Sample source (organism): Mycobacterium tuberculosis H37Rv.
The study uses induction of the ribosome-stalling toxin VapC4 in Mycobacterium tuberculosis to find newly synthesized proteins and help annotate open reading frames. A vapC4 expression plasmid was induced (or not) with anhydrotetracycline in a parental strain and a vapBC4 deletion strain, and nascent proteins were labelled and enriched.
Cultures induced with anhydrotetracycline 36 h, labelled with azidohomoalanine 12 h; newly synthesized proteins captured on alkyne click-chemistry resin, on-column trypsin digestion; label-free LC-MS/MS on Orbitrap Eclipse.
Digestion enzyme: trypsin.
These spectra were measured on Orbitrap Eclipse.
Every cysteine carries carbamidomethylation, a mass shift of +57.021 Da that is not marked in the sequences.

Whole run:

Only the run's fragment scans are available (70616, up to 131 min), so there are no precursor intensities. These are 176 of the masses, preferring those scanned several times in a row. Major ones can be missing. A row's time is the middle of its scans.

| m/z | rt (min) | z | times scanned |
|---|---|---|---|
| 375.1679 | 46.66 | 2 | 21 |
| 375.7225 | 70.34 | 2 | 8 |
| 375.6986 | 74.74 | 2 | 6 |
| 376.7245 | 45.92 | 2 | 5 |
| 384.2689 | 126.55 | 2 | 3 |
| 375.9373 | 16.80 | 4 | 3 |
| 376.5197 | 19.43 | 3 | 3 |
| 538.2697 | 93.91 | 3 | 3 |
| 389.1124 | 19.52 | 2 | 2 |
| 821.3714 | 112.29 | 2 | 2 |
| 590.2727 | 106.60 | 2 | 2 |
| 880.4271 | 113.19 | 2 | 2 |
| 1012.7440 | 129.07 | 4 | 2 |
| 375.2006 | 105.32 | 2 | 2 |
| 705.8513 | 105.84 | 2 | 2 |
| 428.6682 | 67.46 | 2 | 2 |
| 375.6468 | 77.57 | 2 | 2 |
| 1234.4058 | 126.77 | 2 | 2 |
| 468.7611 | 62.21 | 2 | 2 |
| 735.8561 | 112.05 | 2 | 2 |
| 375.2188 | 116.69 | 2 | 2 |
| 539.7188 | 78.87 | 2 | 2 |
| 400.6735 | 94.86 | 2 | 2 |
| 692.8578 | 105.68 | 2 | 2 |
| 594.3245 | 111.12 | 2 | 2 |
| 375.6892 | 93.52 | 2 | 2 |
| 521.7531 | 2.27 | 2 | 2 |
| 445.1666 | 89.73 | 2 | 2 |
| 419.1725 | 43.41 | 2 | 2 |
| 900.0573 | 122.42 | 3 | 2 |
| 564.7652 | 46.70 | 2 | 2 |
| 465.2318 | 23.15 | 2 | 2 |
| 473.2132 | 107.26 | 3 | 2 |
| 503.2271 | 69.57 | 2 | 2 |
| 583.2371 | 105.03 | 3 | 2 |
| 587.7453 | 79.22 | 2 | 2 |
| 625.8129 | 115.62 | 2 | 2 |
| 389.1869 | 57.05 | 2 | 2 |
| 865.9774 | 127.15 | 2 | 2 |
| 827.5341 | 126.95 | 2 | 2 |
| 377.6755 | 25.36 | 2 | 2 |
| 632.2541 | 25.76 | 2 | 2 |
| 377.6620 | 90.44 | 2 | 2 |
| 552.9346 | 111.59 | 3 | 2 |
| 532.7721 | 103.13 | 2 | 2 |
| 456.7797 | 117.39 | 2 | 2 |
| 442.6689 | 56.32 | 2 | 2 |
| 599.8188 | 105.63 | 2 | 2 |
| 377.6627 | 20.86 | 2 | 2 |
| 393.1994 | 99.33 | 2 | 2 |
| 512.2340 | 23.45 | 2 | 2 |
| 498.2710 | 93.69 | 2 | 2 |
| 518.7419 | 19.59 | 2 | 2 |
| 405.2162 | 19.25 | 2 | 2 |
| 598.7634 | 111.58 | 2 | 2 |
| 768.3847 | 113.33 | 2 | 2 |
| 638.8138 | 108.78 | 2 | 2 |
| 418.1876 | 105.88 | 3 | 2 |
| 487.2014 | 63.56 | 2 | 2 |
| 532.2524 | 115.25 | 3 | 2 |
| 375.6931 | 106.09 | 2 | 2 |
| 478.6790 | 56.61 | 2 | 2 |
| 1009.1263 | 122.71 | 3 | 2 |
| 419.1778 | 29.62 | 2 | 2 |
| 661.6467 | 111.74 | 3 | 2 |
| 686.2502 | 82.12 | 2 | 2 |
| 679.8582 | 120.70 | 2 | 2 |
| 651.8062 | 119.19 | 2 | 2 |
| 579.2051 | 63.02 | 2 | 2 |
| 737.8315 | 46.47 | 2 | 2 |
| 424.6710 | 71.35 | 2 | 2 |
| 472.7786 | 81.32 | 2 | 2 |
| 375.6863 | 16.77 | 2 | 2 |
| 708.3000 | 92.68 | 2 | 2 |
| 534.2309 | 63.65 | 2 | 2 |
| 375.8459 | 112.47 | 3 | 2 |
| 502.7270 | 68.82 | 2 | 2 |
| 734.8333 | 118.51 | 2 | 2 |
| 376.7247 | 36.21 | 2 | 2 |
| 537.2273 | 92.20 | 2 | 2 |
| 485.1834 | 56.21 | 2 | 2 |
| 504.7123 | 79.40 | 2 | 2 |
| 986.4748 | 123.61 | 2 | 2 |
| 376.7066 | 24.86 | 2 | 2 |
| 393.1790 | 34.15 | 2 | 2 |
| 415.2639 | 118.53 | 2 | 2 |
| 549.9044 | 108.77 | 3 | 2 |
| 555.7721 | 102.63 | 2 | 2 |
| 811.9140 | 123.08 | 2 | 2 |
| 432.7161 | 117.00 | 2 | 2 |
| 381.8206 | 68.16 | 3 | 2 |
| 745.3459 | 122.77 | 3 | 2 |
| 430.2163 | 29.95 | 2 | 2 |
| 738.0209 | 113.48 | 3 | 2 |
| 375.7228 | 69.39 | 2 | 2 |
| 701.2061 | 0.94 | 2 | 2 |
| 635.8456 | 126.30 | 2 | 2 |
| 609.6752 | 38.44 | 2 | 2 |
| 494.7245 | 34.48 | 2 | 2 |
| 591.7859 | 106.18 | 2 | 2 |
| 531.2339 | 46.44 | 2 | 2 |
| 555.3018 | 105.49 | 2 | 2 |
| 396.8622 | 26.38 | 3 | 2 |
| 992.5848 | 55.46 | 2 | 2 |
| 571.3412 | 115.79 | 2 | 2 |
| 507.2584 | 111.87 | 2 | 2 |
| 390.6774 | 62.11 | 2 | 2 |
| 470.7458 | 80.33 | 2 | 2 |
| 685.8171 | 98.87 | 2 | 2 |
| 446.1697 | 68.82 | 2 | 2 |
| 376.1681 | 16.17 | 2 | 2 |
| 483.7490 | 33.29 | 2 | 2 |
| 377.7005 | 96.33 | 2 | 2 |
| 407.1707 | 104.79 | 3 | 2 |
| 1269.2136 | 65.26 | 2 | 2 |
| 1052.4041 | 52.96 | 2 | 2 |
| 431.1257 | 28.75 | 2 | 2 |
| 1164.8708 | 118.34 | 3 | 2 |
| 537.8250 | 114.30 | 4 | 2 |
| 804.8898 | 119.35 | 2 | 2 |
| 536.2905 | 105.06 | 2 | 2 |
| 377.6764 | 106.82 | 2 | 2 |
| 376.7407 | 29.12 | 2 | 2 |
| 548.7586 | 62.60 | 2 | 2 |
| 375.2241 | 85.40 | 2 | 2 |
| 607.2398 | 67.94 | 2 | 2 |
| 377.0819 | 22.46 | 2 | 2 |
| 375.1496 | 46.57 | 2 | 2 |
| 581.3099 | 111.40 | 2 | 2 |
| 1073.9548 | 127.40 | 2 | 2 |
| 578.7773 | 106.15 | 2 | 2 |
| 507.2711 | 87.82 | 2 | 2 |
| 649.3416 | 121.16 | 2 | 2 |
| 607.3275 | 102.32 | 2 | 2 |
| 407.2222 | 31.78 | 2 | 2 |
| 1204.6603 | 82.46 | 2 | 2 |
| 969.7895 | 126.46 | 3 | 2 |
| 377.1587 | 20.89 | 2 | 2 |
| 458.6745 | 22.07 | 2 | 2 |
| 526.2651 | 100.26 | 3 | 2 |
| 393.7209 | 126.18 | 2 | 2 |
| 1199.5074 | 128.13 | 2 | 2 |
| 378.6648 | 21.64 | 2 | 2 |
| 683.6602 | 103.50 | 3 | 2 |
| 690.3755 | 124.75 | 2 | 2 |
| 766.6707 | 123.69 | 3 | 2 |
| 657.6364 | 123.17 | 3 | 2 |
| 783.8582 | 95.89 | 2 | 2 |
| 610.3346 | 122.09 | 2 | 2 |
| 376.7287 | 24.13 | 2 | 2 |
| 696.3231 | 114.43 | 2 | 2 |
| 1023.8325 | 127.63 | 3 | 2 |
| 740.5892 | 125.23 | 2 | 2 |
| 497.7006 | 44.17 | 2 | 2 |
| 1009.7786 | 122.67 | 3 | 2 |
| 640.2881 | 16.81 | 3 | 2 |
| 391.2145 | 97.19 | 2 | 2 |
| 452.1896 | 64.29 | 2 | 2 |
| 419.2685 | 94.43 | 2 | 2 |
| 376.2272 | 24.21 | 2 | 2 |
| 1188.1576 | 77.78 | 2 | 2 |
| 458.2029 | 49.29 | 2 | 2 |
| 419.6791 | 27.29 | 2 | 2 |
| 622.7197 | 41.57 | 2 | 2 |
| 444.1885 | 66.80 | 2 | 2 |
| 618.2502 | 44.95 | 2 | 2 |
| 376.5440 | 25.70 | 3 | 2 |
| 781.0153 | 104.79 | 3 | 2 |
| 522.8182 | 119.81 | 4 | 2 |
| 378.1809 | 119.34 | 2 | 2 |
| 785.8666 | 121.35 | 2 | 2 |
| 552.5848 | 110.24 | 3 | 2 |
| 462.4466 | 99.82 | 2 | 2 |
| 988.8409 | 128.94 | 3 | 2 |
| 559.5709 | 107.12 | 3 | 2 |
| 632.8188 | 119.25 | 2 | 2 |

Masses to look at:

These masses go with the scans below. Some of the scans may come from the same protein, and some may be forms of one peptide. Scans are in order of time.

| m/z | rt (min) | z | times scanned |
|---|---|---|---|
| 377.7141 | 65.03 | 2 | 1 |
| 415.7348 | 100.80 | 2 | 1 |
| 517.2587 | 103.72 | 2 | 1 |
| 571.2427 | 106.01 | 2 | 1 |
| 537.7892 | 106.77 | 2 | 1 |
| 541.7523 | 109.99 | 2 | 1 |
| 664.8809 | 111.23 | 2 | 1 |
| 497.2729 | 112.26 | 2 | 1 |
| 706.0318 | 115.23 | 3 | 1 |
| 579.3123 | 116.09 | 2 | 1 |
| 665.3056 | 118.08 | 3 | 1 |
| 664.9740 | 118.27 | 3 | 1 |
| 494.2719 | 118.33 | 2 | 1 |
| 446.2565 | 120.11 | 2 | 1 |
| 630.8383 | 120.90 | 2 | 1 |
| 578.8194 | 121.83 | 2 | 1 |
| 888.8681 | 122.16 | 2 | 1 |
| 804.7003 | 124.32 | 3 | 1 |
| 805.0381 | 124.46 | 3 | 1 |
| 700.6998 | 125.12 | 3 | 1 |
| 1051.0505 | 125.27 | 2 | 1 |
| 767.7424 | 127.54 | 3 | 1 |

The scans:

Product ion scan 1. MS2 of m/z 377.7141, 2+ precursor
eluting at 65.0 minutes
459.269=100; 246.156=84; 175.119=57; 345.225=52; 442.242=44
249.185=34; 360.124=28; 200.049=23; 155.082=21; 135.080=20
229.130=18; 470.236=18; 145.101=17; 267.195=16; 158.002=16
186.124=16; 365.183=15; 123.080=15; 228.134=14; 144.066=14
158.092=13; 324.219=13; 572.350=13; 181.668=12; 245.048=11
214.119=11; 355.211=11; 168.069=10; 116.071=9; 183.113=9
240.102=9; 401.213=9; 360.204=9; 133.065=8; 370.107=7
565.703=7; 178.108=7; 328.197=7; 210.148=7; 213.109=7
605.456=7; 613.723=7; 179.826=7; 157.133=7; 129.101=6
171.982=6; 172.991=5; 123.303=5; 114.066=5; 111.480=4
Candidate peptides:
  (pyro)-QALNVAR, probability 99%
Peaks accounted for: [(175.119, "y1"), (246.156, "y2"), (345.225, "y3"), (459.269, "y4"), (572.350, "y5"), (158.092, "y1-NH3"), (229.130, "y2-NH3"), (328.197, "y3-NH3"), (442.242, "y4-NH3"), (155.082, "a2"), (186.124, "int(NV-CO)"), (214.119, "int(NV)"), (228.134, "int(LN)")]

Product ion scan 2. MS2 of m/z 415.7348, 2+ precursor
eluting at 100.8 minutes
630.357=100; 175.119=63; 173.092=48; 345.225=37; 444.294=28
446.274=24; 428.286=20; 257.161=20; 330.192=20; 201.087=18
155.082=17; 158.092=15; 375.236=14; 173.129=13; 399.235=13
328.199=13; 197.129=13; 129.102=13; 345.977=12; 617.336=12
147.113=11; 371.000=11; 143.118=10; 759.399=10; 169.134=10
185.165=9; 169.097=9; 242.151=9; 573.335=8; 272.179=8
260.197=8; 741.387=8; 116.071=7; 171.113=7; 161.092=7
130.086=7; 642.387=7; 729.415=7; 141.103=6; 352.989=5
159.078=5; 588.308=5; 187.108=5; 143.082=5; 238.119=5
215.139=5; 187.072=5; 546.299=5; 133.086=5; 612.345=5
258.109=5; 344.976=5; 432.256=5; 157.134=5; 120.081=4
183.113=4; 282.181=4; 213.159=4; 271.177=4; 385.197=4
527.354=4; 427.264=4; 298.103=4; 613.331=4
Candidate peptides:
  TSDVPAIK, probability 90%
Peaks accounted for: [(147.113, "y1"), (260.197, "y2"), (428.286, "y4"), (527.354, "y5"), (642.387, "y6"), (729.415, "y7"), (129.102, "y1-H2O"), (130.086, "y1-NH3"), (161.092, "a2")]
Probably co-isolated: AEGEVGLR (2+, m/z 415.72): y1 175.119, b2 201.087, b3 258.109, y3 345.225, y4 444.294, y5 573.335, y6 630.357, y7 759.399

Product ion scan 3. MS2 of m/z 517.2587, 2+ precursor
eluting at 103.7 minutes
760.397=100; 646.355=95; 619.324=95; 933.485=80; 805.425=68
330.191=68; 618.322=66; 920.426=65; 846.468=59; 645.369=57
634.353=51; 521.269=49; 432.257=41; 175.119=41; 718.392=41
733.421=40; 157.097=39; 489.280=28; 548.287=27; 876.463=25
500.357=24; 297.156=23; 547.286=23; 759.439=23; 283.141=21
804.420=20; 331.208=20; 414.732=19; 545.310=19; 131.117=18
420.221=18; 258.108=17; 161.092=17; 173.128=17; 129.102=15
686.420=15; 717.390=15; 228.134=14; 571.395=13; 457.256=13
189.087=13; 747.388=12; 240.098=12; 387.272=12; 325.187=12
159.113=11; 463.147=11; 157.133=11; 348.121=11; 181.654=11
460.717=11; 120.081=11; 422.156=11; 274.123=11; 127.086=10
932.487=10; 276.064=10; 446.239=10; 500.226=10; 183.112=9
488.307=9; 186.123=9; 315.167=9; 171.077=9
Candidate peptides:
  ICDGVSNLR, probability 99%
Peaks accounted for: [(175.119, "y1"), (489.280, "y4"), (645.369, "y6"), (760.397, "y7"), (920.426, "y8"), (460.717, "y8^2"), (274.123, "b2")]
Probably co-isolated: VGASVADGLSR (2+, m/z 516.28): b2 157.097, b3 228.134, b4 315.167, y4 432.257, y5 547.286, y6 618.322, y7 717.390, y8 804.420, y10 932.487

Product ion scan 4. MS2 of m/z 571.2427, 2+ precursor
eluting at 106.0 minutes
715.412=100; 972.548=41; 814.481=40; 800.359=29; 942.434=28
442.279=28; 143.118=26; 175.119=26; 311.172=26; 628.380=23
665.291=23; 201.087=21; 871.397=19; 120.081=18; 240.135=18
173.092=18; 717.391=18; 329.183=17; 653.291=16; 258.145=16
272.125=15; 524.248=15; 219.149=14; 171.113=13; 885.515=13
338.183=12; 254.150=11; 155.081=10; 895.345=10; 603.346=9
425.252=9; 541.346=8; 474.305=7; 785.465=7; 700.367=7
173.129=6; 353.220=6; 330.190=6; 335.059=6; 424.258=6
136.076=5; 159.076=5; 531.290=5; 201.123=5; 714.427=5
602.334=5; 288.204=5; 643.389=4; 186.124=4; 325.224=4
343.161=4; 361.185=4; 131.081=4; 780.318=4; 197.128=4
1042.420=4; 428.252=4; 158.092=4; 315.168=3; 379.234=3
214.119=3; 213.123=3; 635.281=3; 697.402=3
Candidate peptides:
  VFDDPDDYR, probability 90%
Peaks accounted for: [(175.119, "y1"), (338.183, "y2"), (665.291, "y5"), (780.318, "y6"), (895.345, "y7"), (1042.420, "y8"), (158.092, "y1-NH3"), (219.149, "a2"), (120.081, "immonium F"), (136.076, "immonium Y")]
Probably co-isolated: AVSAVSSVPAVR (2+, m/z 571.83): b2 171.113, b3 258.145, b4 329.183, b5 428.252, y4 442.279, y5 541.346, y6 628.380, y7 715.412, y8 814.481, y9 885.515, y10 972.548

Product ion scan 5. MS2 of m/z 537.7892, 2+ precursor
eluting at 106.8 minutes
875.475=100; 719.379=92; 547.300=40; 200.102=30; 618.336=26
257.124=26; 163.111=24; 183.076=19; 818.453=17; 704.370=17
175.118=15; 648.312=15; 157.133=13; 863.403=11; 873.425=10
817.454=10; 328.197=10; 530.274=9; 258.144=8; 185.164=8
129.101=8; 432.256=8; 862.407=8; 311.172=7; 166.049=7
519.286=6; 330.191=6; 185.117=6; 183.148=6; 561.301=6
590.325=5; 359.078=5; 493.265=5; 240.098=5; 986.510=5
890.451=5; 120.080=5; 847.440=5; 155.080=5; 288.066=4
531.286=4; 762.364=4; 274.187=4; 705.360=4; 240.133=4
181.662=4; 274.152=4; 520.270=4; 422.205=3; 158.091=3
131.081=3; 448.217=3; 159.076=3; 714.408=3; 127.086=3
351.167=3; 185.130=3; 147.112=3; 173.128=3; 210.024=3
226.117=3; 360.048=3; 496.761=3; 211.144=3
Candidate peptides:
  AQGVTAPAGFR, probability 99%
Peaks accounted for: [(175.118, "y1"), (547.300, "y5"), (274.152, "y5^2"), (618.336, "y6"), (719.379, "y7"), (818.453, "y8"), (875.475, "y9"), (200.102, "b2"), (257.124, "b3"), (158.091, "y1-NH3"), (530.274, "y5-NH3"), (986.510, "y10-NH3"), (493.265, "y10-H2O^2"), (183.076, "b2-NH3"), (240.098, "b3-NH3"), (226.117, "int(PAG)"), (240.133, "int(APA)"), (120.080, "immonium F")]
Probably co-isolated: SAVLNASSVAR (2+, m/z 537.80): b2 159.076, b3 258.144, y4 432.256, y5 519.286, y6 590.325, y7 704.370, y8 817.454

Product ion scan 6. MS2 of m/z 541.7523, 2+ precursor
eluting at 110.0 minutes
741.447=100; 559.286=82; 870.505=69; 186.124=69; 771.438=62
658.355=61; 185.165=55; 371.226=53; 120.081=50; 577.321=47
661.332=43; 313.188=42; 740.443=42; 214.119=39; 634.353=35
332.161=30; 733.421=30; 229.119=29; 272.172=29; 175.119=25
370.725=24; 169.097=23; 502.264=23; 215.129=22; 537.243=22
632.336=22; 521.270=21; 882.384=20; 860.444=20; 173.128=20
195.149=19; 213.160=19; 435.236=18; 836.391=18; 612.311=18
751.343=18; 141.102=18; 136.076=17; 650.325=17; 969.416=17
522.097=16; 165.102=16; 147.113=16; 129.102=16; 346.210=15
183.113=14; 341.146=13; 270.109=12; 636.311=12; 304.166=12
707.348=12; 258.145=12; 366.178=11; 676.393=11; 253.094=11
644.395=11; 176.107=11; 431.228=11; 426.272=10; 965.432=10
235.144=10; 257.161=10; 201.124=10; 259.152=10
Candidate peptides:
  LSMDSAAMTR, probability 90%
Peaks accounted for: [(175.119, "y1"), (636.311, "y6"), (751.343, "y7"), (882.384, "y8"), (969.416, "y9"), (201.124, "b2"), (332.161, "b3"), (183.113, "b2-H2O"), (173.128, "a2"), (304.166, "a3")]
Probably co-isolated: NVVLVGPSGGGK (2+, m/z 542.31): y1 147.113, b2 214.119, b3 313.188, b4 426.272, y6 502.264, y7 559.286, y8 658.355, y9 771.438, y10 870.505

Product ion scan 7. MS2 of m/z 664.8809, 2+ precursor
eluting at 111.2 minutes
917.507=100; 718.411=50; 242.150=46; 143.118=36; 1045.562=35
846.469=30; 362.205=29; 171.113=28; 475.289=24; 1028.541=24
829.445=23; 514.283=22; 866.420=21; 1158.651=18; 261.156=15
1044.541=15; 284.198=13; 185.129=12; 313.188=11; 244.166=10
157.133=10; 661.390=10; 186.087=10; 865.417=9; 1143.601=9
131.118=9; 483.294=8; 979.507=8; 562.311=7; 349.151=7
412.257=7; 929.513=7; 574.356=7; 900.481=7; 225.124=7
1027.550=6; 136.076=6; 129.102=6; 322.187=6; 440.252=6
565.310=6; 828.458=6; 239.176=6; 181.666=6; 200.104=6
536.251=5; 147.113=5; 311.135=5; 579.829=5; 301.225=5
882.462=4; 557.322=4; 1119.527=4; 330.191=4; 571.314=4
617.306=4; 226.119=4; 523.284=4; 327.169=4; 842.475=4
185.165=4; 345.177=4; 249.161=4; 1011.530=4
Candidate peptides:
  AVLQAQGSVLTNK, probability 99%
Peaks accounted for: [(147.113, "y1"), (261.156, "y2"), (362.205, "y3"), (475.289, "y4"), (574.356, "y5"), (661.390, "y6"), (718.411, "y7"), (846.469, "y8"), (917.507, "y9"), (1045.562, "y10"), (523.284, "y10^2"), (1158.651, "y11"), (579.829, "y11^2"), (171.113, "b2"), (284.198, "b3"), (412.257, "b4"), (483.294, "b5"), (129.102, "y1-H2O"), (345.177, "y3-NH3"), (828.458, "y8-H2O"), (829.445, "y8-NH3"), (900.481, "y9-NH3"), (1027.550, "y10-H2O"), (1028.541, "y10-NH3"), (514.283, "y10-H2O^2"), (571.314, "y11-NH3^2"), (143.118, "a2"), (186.087, "int(QG)"), (200.104, "int(QA)"), (242.150, "int(LQ)"), (313.188, "int(LQA)")]

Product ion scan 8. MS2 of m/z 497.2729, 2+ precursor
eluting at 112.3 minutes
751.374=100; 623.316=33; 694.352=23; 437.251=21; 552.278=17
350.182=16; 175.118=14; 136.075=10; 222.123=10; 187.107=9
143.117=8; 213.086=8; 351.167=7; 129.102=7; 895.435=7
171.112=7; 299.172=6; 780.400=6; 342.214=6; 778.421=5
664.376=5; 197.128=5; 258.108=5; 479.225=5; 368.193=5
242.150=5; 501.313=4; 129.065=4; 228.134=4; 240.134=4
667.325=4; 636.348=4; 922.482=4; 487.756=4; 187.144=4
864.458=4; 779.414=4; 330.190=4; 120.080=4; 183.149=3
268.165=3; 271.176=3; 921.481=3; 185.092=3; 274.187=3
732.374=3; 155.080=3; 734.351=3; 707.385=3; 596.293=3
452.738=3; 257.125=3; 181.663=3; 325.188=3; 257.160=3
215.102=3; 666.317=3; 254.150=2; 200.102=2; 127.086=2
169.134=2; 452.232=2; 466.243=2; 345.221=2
Candidate peptides:
  ETVYGVAVR, probability 80%
Peaks accounted for: [(175.118, "y1"), (274.187, "y2"), (345.221, "y3"), (501.313, "y5"), (664.376, "y6"), (257.160, "y2-NH3"), (213.086, "b2-H2O"), (136.075, "immonium Y")]

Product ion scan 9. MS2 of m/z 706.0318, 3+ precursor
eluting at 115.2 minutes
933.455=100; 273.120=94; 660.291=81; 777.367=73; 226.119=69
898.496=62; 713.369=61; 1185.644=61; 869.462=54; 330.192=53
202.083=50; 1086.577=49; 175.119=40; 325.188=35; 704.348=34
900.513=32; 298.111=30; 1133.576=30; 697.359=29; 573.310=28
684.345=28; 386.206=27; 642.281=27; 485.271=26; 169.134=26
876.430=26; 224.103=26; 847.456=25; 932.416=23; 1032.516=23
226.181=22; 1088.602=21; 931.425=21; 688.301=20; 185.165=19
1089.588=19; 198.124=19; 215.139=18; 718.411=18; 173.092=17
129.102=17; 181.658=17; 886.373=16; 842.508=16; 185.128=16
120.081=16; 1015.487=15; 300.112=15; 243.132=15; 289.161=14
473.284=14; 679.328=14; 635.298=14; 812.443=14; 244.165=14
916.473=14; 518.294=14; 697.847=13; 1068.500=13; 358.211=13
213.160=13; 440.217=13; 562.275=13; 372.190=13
Candidate peptides:
  SNAIVIAADGATVGVGM(ox)GQVNR, probability 99%
Peaks accounted for: [(175.119, "y1"), (289.161, "y2"), (573.310, "y5"), (777.367, "y7"), (876.430, "y8"), (933.455, "y9"), (1032.516, "y10"), (1133.576, "y11"), (202.083, "b2"), (273.120, "b3"), (386.206, "b4"), (485.271, "b5"), (713.369, "y7-CH4SO"), (869.462, "y9-CH4SO"), (1015.487, "y10-NH3"), (358.211, "a4")]

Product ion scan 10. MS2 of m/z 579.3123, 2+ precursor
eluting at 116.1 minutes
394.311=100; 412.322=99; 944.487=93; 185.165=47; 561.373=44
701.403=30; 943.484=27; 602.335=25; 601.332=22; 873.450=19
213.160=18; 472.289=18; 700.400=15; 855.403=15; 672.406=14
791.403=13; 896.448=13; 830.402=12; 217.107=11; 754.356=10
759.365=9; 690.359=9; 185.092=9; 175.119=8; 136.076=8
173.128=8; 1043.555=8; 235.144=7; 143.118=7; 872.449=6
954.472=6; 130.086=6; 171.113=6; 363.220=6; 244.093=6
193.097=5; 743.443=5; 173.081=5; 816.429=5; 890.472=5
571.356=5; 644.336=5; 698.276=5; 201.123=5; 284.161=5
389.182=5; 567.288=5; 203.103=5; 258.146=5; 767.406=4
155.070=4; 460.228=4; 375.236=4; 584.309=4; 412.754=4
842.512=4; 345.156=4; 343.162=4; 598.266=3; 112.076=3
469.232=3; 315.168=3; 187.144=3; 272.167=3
Candidate peptides:
  LTIAN(deam)GLSPDR, probability 65%
  QVETVEPTVR, probability 20%
More than one peptide fits the precursor and some of the fragments.
Fragments explained for the leading candidate: [(175.119, "y1"), (644.336, "y6"), (759.365, "y7"), (830.402, "y8"), (943.484, "y9"), (187.144, "a2")]

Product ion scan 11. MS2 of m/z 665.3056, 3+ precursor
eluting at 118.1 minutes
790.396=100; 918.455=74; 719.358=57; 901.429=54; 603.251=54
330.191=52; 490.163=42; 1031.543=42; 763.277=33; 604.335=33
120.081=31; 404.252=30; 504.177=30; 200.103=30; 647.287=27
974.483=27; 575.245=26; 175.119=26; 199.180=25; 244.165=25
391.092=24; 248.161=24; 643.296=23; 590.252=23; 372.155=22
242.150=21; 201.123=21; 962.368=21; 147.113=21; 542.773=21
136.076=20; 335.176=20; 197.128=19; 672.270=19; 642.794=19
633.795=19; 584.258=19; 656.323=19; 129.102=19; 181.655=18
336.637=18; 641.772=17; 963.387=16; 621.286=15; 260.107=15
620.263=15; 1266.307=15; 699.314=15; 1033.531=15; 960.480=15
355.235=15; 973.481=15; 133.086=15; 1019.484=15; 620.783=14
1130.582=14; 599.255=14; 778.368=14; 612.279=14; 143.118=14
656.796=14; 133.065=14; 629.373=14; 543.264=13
Candidate peptides:
  VCDDLCAQLQADAEGVTK picked at isotope +1, probability 99%
Peaks accounted for: [(147.113, "y1"), (248.161, "y2"), (404.252, "y4"), (604.335, "y6"), (719.358, "y7"), (790.396, "y8"), (918.455, "y9"), (1031.543, "y10"), (260.107, "b2"), (490.163, "b4"), (603.251, "b5"), (763.277, "b6"), (962.368, "b8"), (129.102, "y1-H2O"), (901.429, "y9-NH3"), (391.092, "int(CDD)"), (504.177, "int(CDDL)")]

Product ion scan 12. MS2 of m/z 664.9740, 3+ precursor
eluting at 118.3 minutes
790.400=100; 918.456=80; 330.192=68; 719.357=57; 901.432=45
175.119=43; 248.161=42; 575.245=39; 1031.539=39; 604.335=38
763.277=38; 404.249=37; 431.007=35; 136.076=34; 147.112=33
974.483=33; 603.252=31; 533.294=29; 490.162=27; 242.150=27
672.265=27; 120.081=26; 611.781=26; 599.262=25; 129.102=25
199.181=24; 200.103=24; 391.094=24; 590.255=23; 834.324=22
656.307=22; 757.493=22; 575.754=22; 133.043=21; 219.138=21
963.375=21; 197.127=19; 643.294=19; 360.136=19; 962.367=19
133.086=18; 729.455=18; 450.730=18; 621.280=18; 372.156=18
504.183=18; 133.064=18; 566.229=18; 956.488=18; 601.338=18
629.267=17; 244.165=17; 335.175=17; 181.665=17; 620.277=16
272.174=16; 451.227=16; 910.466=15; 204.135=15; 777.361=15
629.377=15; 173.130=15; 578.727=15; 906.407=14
Candidate peptides:
  VCDDLCAQLQADAEGVTK, probability 99%
Peaks accounted for: [(147.112, "y1"), (248.161, "y2"), (404.249, "y4"), (533.294, "y5"), (604.335, "y6"), (719.357, "y7"), (790.400, "y8"), (918.456, "y9"), (1031.539, "y10"), (490.162, "b4"), (603.252, "b5"), (763.277, "b6"), (834.324, "b7"), (962.367, "b8"), (129.102, "y1-H2O"), (901.432, "y9-NH3"), (450.730, "y9-H2O^2"), (360.136, "int(CAQ)"), (391.094, "int(CDD)"), (133.043, "immonium C(cam)"), (963.375, "b8 13C")]

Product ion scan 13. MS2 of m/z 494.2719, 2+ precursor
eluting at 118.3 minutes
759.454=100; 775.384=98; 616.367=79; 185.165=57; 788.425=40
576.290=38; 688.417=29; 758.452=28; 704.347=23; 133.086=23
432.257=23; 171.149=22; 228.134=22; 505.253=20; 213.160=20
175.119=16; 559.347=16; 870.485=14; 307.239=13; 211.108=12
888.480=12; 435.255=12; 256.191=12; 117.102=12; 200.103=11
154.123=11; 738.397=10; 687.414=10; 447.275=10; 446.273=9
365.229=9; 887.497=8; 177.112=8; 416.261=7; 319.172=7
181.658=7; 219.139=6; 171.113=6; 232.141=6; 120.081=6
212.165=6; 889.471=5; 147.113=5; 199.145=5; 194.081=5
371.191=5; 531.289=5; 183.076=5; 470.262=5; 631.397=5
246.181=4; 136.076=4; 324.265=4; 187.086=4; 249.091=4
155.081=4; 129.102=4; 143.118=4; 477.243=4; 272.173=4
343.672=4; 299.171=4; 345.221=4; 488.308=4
Candidate peptides:
  VIAQAWSGR, probability 99%
Peaks accounted for: [(175.119, "y1"), (232.141, "y2"), (319.172, "y3"), (505.253, "y4"), (576.290, "y5"), (704.347, "y6"), (775.384, "y7"), (213.160, "b2"), (343.672, "y6-H2O^2"), (738.397, "b7-H2O"), (185.165, "a2")]
Probably co-isolated: VQAGAISALR (2+, m/z 493.29): b2 228.134, b3 299.171, y4 446.273, y7 687.414, y8 758.452

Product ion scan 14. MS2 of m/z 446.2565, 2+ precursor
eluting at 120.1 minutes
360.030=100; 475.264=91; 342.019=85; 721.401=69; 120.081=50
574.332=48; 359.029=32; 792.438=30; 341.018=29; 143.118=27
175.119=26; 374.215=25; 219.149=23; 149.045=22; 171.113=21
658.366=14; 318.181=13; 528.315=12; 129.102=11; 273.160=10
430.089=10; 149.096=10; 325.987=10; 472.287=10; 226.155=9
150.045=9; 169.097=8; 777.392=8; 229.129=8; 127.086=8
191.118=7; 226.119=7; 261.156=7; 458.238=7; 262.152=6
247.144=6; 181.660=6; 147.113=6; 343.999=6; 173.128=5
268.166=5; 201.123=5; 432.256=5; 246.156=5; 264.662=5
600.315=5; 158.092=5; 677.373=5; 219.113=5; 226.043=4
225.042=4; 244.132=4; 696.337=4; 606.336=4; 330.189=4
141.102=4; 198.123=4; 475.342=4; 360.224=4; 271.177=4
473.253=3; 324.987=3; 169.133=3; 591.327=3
Candidate peptides:
  VAFVTGAAR, probability 99%
Peaks accounted for: [(175.119, "y1"), (246.156, "y2"), (374.215, "y4"), (475.264, "y5"), (574.332, "y6"), (721.401, "y7"), (792.438, "y8"), (171.113, "b2"), (318.181, "b3"), (158.092, "y1-NH3"), (229.129, "y2-NH3"), (458.238, "y5-NH3"), (143.118, "a2"), (173.128, "int(VT-CO)"), (191.118, "int(AF-CO)"), (201.123, "int(VT)"), (219.113, "int(AF)"), (219.149, "int(FV-CO)"), (247.144, "int(FV)"), (120.081, "immonium F")]

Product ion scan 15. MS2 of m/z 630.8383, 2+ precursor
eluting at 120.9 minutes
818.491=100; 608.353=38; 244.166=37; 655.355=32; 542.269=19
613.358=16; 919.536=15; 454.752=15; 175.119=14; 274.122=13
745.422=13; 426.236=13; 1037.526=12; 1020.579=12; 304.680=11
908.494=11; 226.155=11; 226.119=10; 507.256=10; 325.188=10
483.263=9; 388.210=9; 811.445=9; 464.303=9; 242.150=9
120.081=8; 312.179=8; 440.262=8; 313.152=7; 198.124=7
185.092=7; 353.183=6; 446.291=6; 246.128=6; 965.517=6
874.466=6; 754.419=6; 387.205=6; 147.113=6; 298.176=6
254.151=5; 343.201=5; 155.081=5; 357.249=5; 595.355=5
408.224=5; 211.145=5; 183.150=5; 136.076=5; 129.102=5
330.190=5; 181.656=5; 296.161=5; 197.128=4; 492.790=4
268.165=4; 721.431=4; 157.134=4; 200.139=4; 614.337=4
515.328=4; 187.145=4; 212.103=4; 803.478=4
Candidate peptides:
  (pyro)-QALGPGVITEHR, probability 99%
Peaks accounted for: [(175.119, "y1"), (312.179, "y2"), (542.269, "y4"), (655.355, "y5"), (754.419, "y6"), (811.445, "y7"), (908.494, "y8"), (454.752, "y8^2"), (965.517, "y9"), (483.263, "y9^2"), (296.161, "b3"), (353.183, "b4"), (507.256, "b6"), (155.081, "a2"), (268.165, "a3"), (325.188, "a4"), (212.103, "int(GPG)"), (254.151, "int(PGV)")]
Probably co-isolated: GALTTPLPAPPAR (2+, m/z 631.37): b3 242.150, b4 343.201, y4 440.262, y6 608.353, y8 818.491, y9 919.536, y10 1020.579

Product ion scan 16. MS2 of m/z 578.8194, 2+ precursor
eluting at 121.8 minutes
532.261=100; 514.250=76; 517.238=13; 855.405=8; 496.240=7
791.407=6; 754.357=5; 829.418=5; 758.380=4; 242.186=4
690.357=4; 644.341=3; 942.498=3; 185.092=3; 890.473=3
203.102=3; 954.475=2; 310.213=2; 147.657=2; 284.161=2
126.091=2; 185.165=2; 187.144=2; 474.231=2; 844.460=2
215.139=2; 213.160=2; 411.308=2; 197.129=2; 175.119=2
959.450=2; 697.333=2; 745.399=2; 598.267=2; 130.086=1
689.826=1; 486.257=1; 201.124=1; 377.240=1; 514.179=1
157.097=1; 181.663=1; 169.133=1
Candidate peptides:
  LTIANGLSPDR, probability 90%
Peaks accounted for: [(175.119, "y1"), (474.231, "y4"), (644.341, "y6"), (758.380, "y7"), (829.418, "y8"), (942.498, "y9"), (215.139, "b2"), (197.129, "b2-H2O"), (310.213, "b3-H2O"), (187.144, "a2")]

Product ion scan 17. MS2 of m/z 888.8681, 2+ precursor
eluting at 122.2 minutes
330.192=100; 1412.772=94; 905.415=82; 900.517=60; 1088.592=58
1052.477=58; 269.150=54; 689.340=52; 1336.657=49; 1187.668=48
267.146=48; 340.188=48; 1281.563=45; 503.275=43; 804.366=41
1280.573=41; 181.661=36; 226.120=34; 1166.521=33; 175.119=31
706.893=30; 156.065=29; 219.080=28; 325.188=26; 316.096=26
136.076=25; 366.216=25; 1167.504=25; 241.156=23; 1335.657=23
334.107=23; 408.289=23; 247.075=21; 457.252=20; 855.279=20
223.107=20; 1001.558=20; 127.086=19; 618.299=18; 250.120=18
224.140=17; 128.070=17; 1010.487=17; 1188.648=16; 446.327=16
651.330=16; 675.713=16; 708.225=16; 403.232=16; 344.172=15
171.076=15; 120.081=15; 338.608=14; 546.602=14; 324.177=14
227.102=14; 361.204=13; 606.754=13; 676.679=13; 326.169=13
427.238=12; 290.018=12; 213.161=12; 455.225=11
Candidate peptides:
  DMSYNNFTDADAAWR, probability 99%
Peaks accounted for: [(175.119, "y1"), (361.204, "y2"), (503.275, "y4"), (618.299, "y5"), (689.340, "y6"), (804.366, "y7"), (905.415, "y8"), (1052.477, "y9"), (1166.521, "y10"), (1280.573, "y11"), (247.075, "b2"), (334.107, "b3"), (344.172, "y2-NH3"), (316.096, "b3-H2O"), (708.225, "b6-NH3"), (219.080, "a2"), (120.081, "immonium F"), (136.076, "immonium Y")]

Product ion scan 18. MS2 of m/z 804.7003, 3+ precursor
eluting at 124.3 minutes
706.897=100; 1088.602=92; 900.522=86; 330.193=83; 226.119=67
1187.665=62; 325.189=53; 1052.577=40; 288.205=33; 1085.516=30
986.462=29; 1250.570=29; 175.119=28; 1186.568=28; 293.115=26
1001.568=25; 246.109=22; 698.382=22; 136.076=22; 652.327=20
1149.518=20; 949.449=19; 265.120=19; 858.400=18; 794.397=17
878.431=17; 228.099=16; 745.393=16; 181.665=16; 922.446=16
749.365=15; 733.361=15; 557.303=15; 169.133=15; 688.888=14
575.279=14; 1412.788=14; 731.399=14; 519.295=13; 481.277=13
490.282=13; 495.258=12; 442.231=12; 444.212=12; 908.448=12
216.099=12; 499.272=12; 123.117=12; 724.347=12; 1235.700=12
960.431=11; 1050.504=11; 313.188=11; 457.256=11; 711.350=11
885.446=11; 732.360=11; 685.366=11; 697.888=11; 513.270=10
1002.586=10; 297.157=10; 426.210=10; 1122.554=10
Candidate peptides:
  NTVEIVSGICECTAEAM(ox)QDLR, probability 90%
Peaks accounted for: [(175.119, "y1"), (288.205, "y2"), (749.365, "y6"), (949.449, "y8"), (1050.504, "y9"), (1149.518, "y20^2"), (216.099, "b2"), (444.212, "b4"), (557.303, "b5"), (513.270, "y4-H2O"), (685.366, "y6-CH4SO"), (885.446, "y8-CH4SO"), (297.157, "b3-H2O")]

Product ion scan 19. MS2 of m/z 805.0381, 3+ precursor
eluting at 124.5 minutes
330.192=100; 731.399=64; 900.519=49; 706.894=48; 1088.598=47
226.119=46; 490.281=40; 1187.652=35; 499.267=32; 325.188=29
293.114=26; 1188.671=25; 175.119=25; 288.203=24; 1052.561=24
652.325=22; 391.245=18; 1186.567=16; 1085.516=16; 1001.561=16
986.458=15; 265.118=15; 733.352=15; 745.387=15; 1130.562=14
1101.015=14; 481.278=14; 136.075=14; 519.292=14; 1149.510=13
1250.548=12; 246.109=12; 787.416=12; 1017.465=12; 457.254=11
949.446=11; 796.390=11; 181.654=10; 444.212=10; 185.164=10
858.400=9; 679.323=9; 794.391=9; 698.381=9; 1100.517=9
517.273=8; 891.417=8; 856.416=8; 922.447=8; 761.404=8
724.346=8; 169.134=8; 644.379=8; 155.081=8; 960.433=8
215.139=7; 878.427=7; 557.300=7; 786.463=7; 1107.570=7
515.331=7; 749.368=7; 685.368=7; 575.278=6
Candidate peptides:
  NTVEIVSGICECTAEAM(ox)QDLR picked at isotope +1, probability 50%
Peaks accounted for: [(175.119, "y1"), (288.203, "y2"), (749.368, "y6"), (949.446, "y8"), (1149.510, "y20^2"), (444.212, "b4"), (557.300, "b5"), (685.368, "y6-CH4SO")]

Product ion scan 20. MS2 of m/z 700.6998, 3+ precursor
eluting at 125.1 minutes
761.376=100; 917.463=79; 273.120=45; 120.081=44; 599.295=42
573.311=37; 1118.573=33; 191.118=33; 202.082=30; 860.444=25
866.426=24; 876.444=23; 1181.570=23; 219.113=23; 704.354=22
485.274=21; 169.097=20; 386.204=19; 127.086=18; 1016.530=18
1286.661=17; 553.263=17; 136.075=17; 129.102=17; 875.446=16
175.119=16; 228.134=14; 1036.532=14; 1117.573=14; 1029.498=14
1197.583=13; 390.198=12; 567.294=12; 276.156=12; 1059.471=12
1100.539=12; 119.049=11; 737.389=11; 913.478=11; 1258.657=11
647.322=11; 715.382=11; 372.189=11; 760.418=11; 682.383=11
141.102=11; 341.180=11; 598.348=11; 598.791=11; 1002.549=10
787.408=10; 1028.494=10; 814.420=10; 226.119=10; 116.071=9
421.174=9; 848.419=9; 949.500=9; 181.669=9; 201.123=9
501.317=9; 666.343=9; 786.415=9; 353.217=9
Against scan 9, this peptide measures about 16.00 Da lighter. Shared peaks include scan 9's b2, b3, b4, b5, y1 and y5. Moved by the same mass: scan 9's y7 to 761.376, y8 to 860.444, y9 to 917.463, y10 to 1016.530, y11 to 1117.573.
Candidate peptides:
  SNAIVIAADGATVGVGMGQVNR, probability 99%
Peaks accounted for: [(175.119, "y1"), (573.311, "y5"), (704.354, "y6"), (761.376, "y7"), (860.444, "y8"), (917.463, "y9"), (1016.530, "y10"), (1117.573, "y11"), (202.082, "b2"), (273.120, "b3"), (386.204, "b4"), (485.274, "b5"), (598.348, "b6"), (1100.539, "y11-NH3")]
Probably co-isolated: FASDIEAIYNKE (2+, m/z 700.34): b2 219.113, y2 276.156, y3 390.198, b4 421.174, y4 553.263, y5 666.343, y7 866.426, y10 1181.570

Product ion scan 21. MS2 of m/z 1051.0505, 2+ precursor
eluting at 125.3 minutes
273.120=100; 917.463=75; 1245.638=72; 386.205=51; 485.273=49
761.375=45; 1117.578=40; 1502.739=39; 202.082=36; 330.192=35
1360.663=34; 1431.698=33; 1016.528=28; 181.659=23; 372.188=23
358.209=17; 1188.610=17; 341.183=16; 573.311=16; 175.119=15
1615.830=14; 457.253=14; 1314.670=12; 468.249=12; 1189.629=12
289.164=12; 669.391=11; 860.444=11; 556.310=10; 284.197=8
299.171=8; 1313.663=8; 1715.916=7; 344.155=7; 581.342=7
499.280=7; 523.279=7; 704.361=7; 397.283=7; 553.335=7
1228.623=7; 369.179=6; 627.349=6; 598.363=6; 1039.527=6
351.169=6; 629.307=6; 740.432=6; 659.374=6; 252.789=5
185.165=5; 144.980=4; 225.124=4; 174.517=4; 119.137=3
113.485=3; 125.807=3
Candidate peptides:
  SNAIVIAADGATVGVGMGQVNR picked at isotope +1, probability 99%
Peaks accounted for: [(175.119, "y1"), (289.164, "y2"), (573.311, "y5"), (704.361, "y6"), (761.375, "y7"), (860.444, "y8"), (917.463, "y9"), (1016.528, "y10"), (1117.578, "y11"), (1188.610, "y12"), (1245.638, "y13"), (1360.663, "y14"), (1431.698, "y15"), (1502.739, "y16"), (1615.830, "y17"), (202.082, "b2"), (273.120, "b3"), (386.205, "b4"), (485.273, "b5"), (598.363, "b6"), (669.391, "b7"), (740.432, "b8"), (1228.623, "y13-NH3"), (369.179, "b4-NH3"), (468.249, "b5-NH3"), (358.209, "a4"), (284.197, "int(AIV)"), (299.171, "int(NAI)"), (397.283, "int(AIVI)")]

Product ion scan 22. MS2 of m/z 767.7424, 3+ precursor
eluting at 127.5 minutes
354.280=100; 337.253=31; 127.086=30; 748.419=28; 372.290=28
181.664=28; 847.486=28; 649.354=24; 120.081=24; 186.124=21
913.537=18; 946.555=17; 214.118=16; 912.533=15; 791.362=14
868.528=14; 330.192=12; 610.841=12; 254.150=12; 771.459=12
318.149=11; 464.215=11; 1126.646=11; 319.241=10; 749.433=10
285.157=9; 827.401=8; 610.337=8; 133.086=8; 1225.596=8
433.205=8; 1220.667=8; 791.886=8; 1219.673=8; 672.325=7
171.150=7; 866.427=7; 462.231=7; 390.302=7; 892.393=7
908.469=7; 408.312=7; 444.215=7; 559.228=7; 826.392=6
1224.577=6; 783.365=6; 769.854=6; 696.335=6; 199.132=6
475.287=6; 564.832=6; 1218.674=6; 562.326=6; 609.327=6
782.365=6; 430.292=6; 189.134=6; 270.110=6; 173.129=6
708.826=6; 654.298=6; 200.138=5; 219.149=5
Candidate peptides:
  ATVPAMIDAGNGGSIVVVSSSAGLK, probability 90%
Peaks accounted for: [(475.287, "y5"), (562.326, "y6"), (649.354, "y7"), (748.419, "y8"), (847.486, "y9"), (946.555, "y10"), (564.832, "y12-H2O^2"), (254.150, "b3-H2O"), (1224.577, "b14-H2O")]

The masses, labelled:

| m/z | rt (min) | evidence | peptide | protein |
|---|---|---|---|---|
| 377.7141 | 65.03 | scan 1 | (pyro)-QALNVAR | trpB |
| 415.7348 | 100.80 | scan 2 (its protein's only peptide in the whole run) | TSDVPAIK | argA (rests on one peptide) |
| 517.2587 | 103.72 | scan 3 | ICDGVSNLR | Rv0433 |
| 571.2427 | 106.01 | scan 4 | VFDDPDDYR | cyp123 |
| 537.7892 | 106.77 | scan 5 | AQGVTAPAGFR | argJ |
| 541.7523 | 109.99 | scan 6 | LSMDSAAMTR | Polymerase/histidinol phosphatase N-terminal domain-containing protein (P96221) |
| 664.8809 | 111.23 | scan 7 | AVLQAQGSVLTNK | glyA1 |
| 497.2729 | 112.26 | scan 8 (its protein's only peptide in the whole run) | ETVYGVAVR (uncertain) | menJ, if the peptide is right (rests on one peptide) |
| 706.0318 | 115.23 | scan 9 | SNAIVIAADGATVGVGM(ox)GQVNR | purH |
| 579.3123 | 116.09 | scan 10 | LTIAN(deam)GLSPDR (uncertain) | Polymerase/histidinol phosphatase N-terminal domain-containing protein (P96221), if the peptide is right |
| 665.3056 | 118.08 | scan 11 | VCDDLCAQLQADAEGVTK picked at isotope +1 | argJ |
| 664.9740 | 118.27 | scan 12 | VCDDLCAQLQADAEGVTK | argJ |
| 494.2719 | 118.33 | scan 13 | VIAQAWSGR | Polymerase/histidinol phosphatase N-terminal domain-containing protein (P96221) |
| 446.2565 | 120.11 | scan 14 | VAFVTGAAR | Rv0687 |
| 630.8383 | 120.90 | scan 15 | (pyro)-QALGPGVITEHR | Conserved protein (O07237) |
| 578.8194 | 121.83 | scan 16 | LTIANGLSPDR | Polymerase/histidinol phosphatase N-terminal domain-containing protein (P96221) |
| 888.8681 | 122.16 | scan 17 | DMSYNNFTDADAAWR | purH |
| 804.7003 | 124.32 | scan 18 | NTVEIVSGICECTAEAM(ox)QDLR | Rv0433 |
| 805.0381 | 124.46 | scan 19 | NTVEIVSGICECTAEAM(ox)QDLR picked at isotope +1 (only a guess) | Rv0433, if the peptide is right |
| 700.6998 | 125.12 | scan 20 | SNAIVIAADGATVGVGMGQVNR | purH |
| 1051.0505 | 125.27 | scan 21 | SNAIVIAADGATVGVGMGQVNR picked at isotope +1 | purH |
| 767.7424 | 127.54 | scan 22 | ATVPAMIDAGNGGSIVVVSSSAGLK | Rv0687 |

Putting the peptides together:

- Scans 3 and 18: 2 peptides of Putative glutamate--cysteine ligase 2 (Rv0433, P9WPK9). These scans cover residues 60-80 and 243-251 of its 376 residues. Scan 19 may belong here too.
- Scans 5, 11 and 12: 2 peptides of Arginine biosynthesis bifunctional protein ArgJ (argJ, P9WPZ3). These scans cover residues 13-23 and 267-284 of its 404 residues.
- Scans 6, 13 and 16: 3 peptides of Polymerase/histidinol phosphatase N-terminal domain-containing protein (Rv3856c, P96221). These scans cover residues 64-72, 137-147 and 202-211 of its 335 residues. Scan 10 may belong here too.
- Scans 9, 17, 20 and 21: 2 peptides of Bifunctional purine biosynthesis protein PurH (purH, P9WHM7). These scans cover residues 255-269 and 426-447 of its 523 residues.
- Scans 14 and 22: 2 peptides of Uncharacterized NAD-dependent oxidoreductase Rv0687 (Rv0687, P9WGS7). These scans cover residues 12-20 and 141-165 of its 275 residues.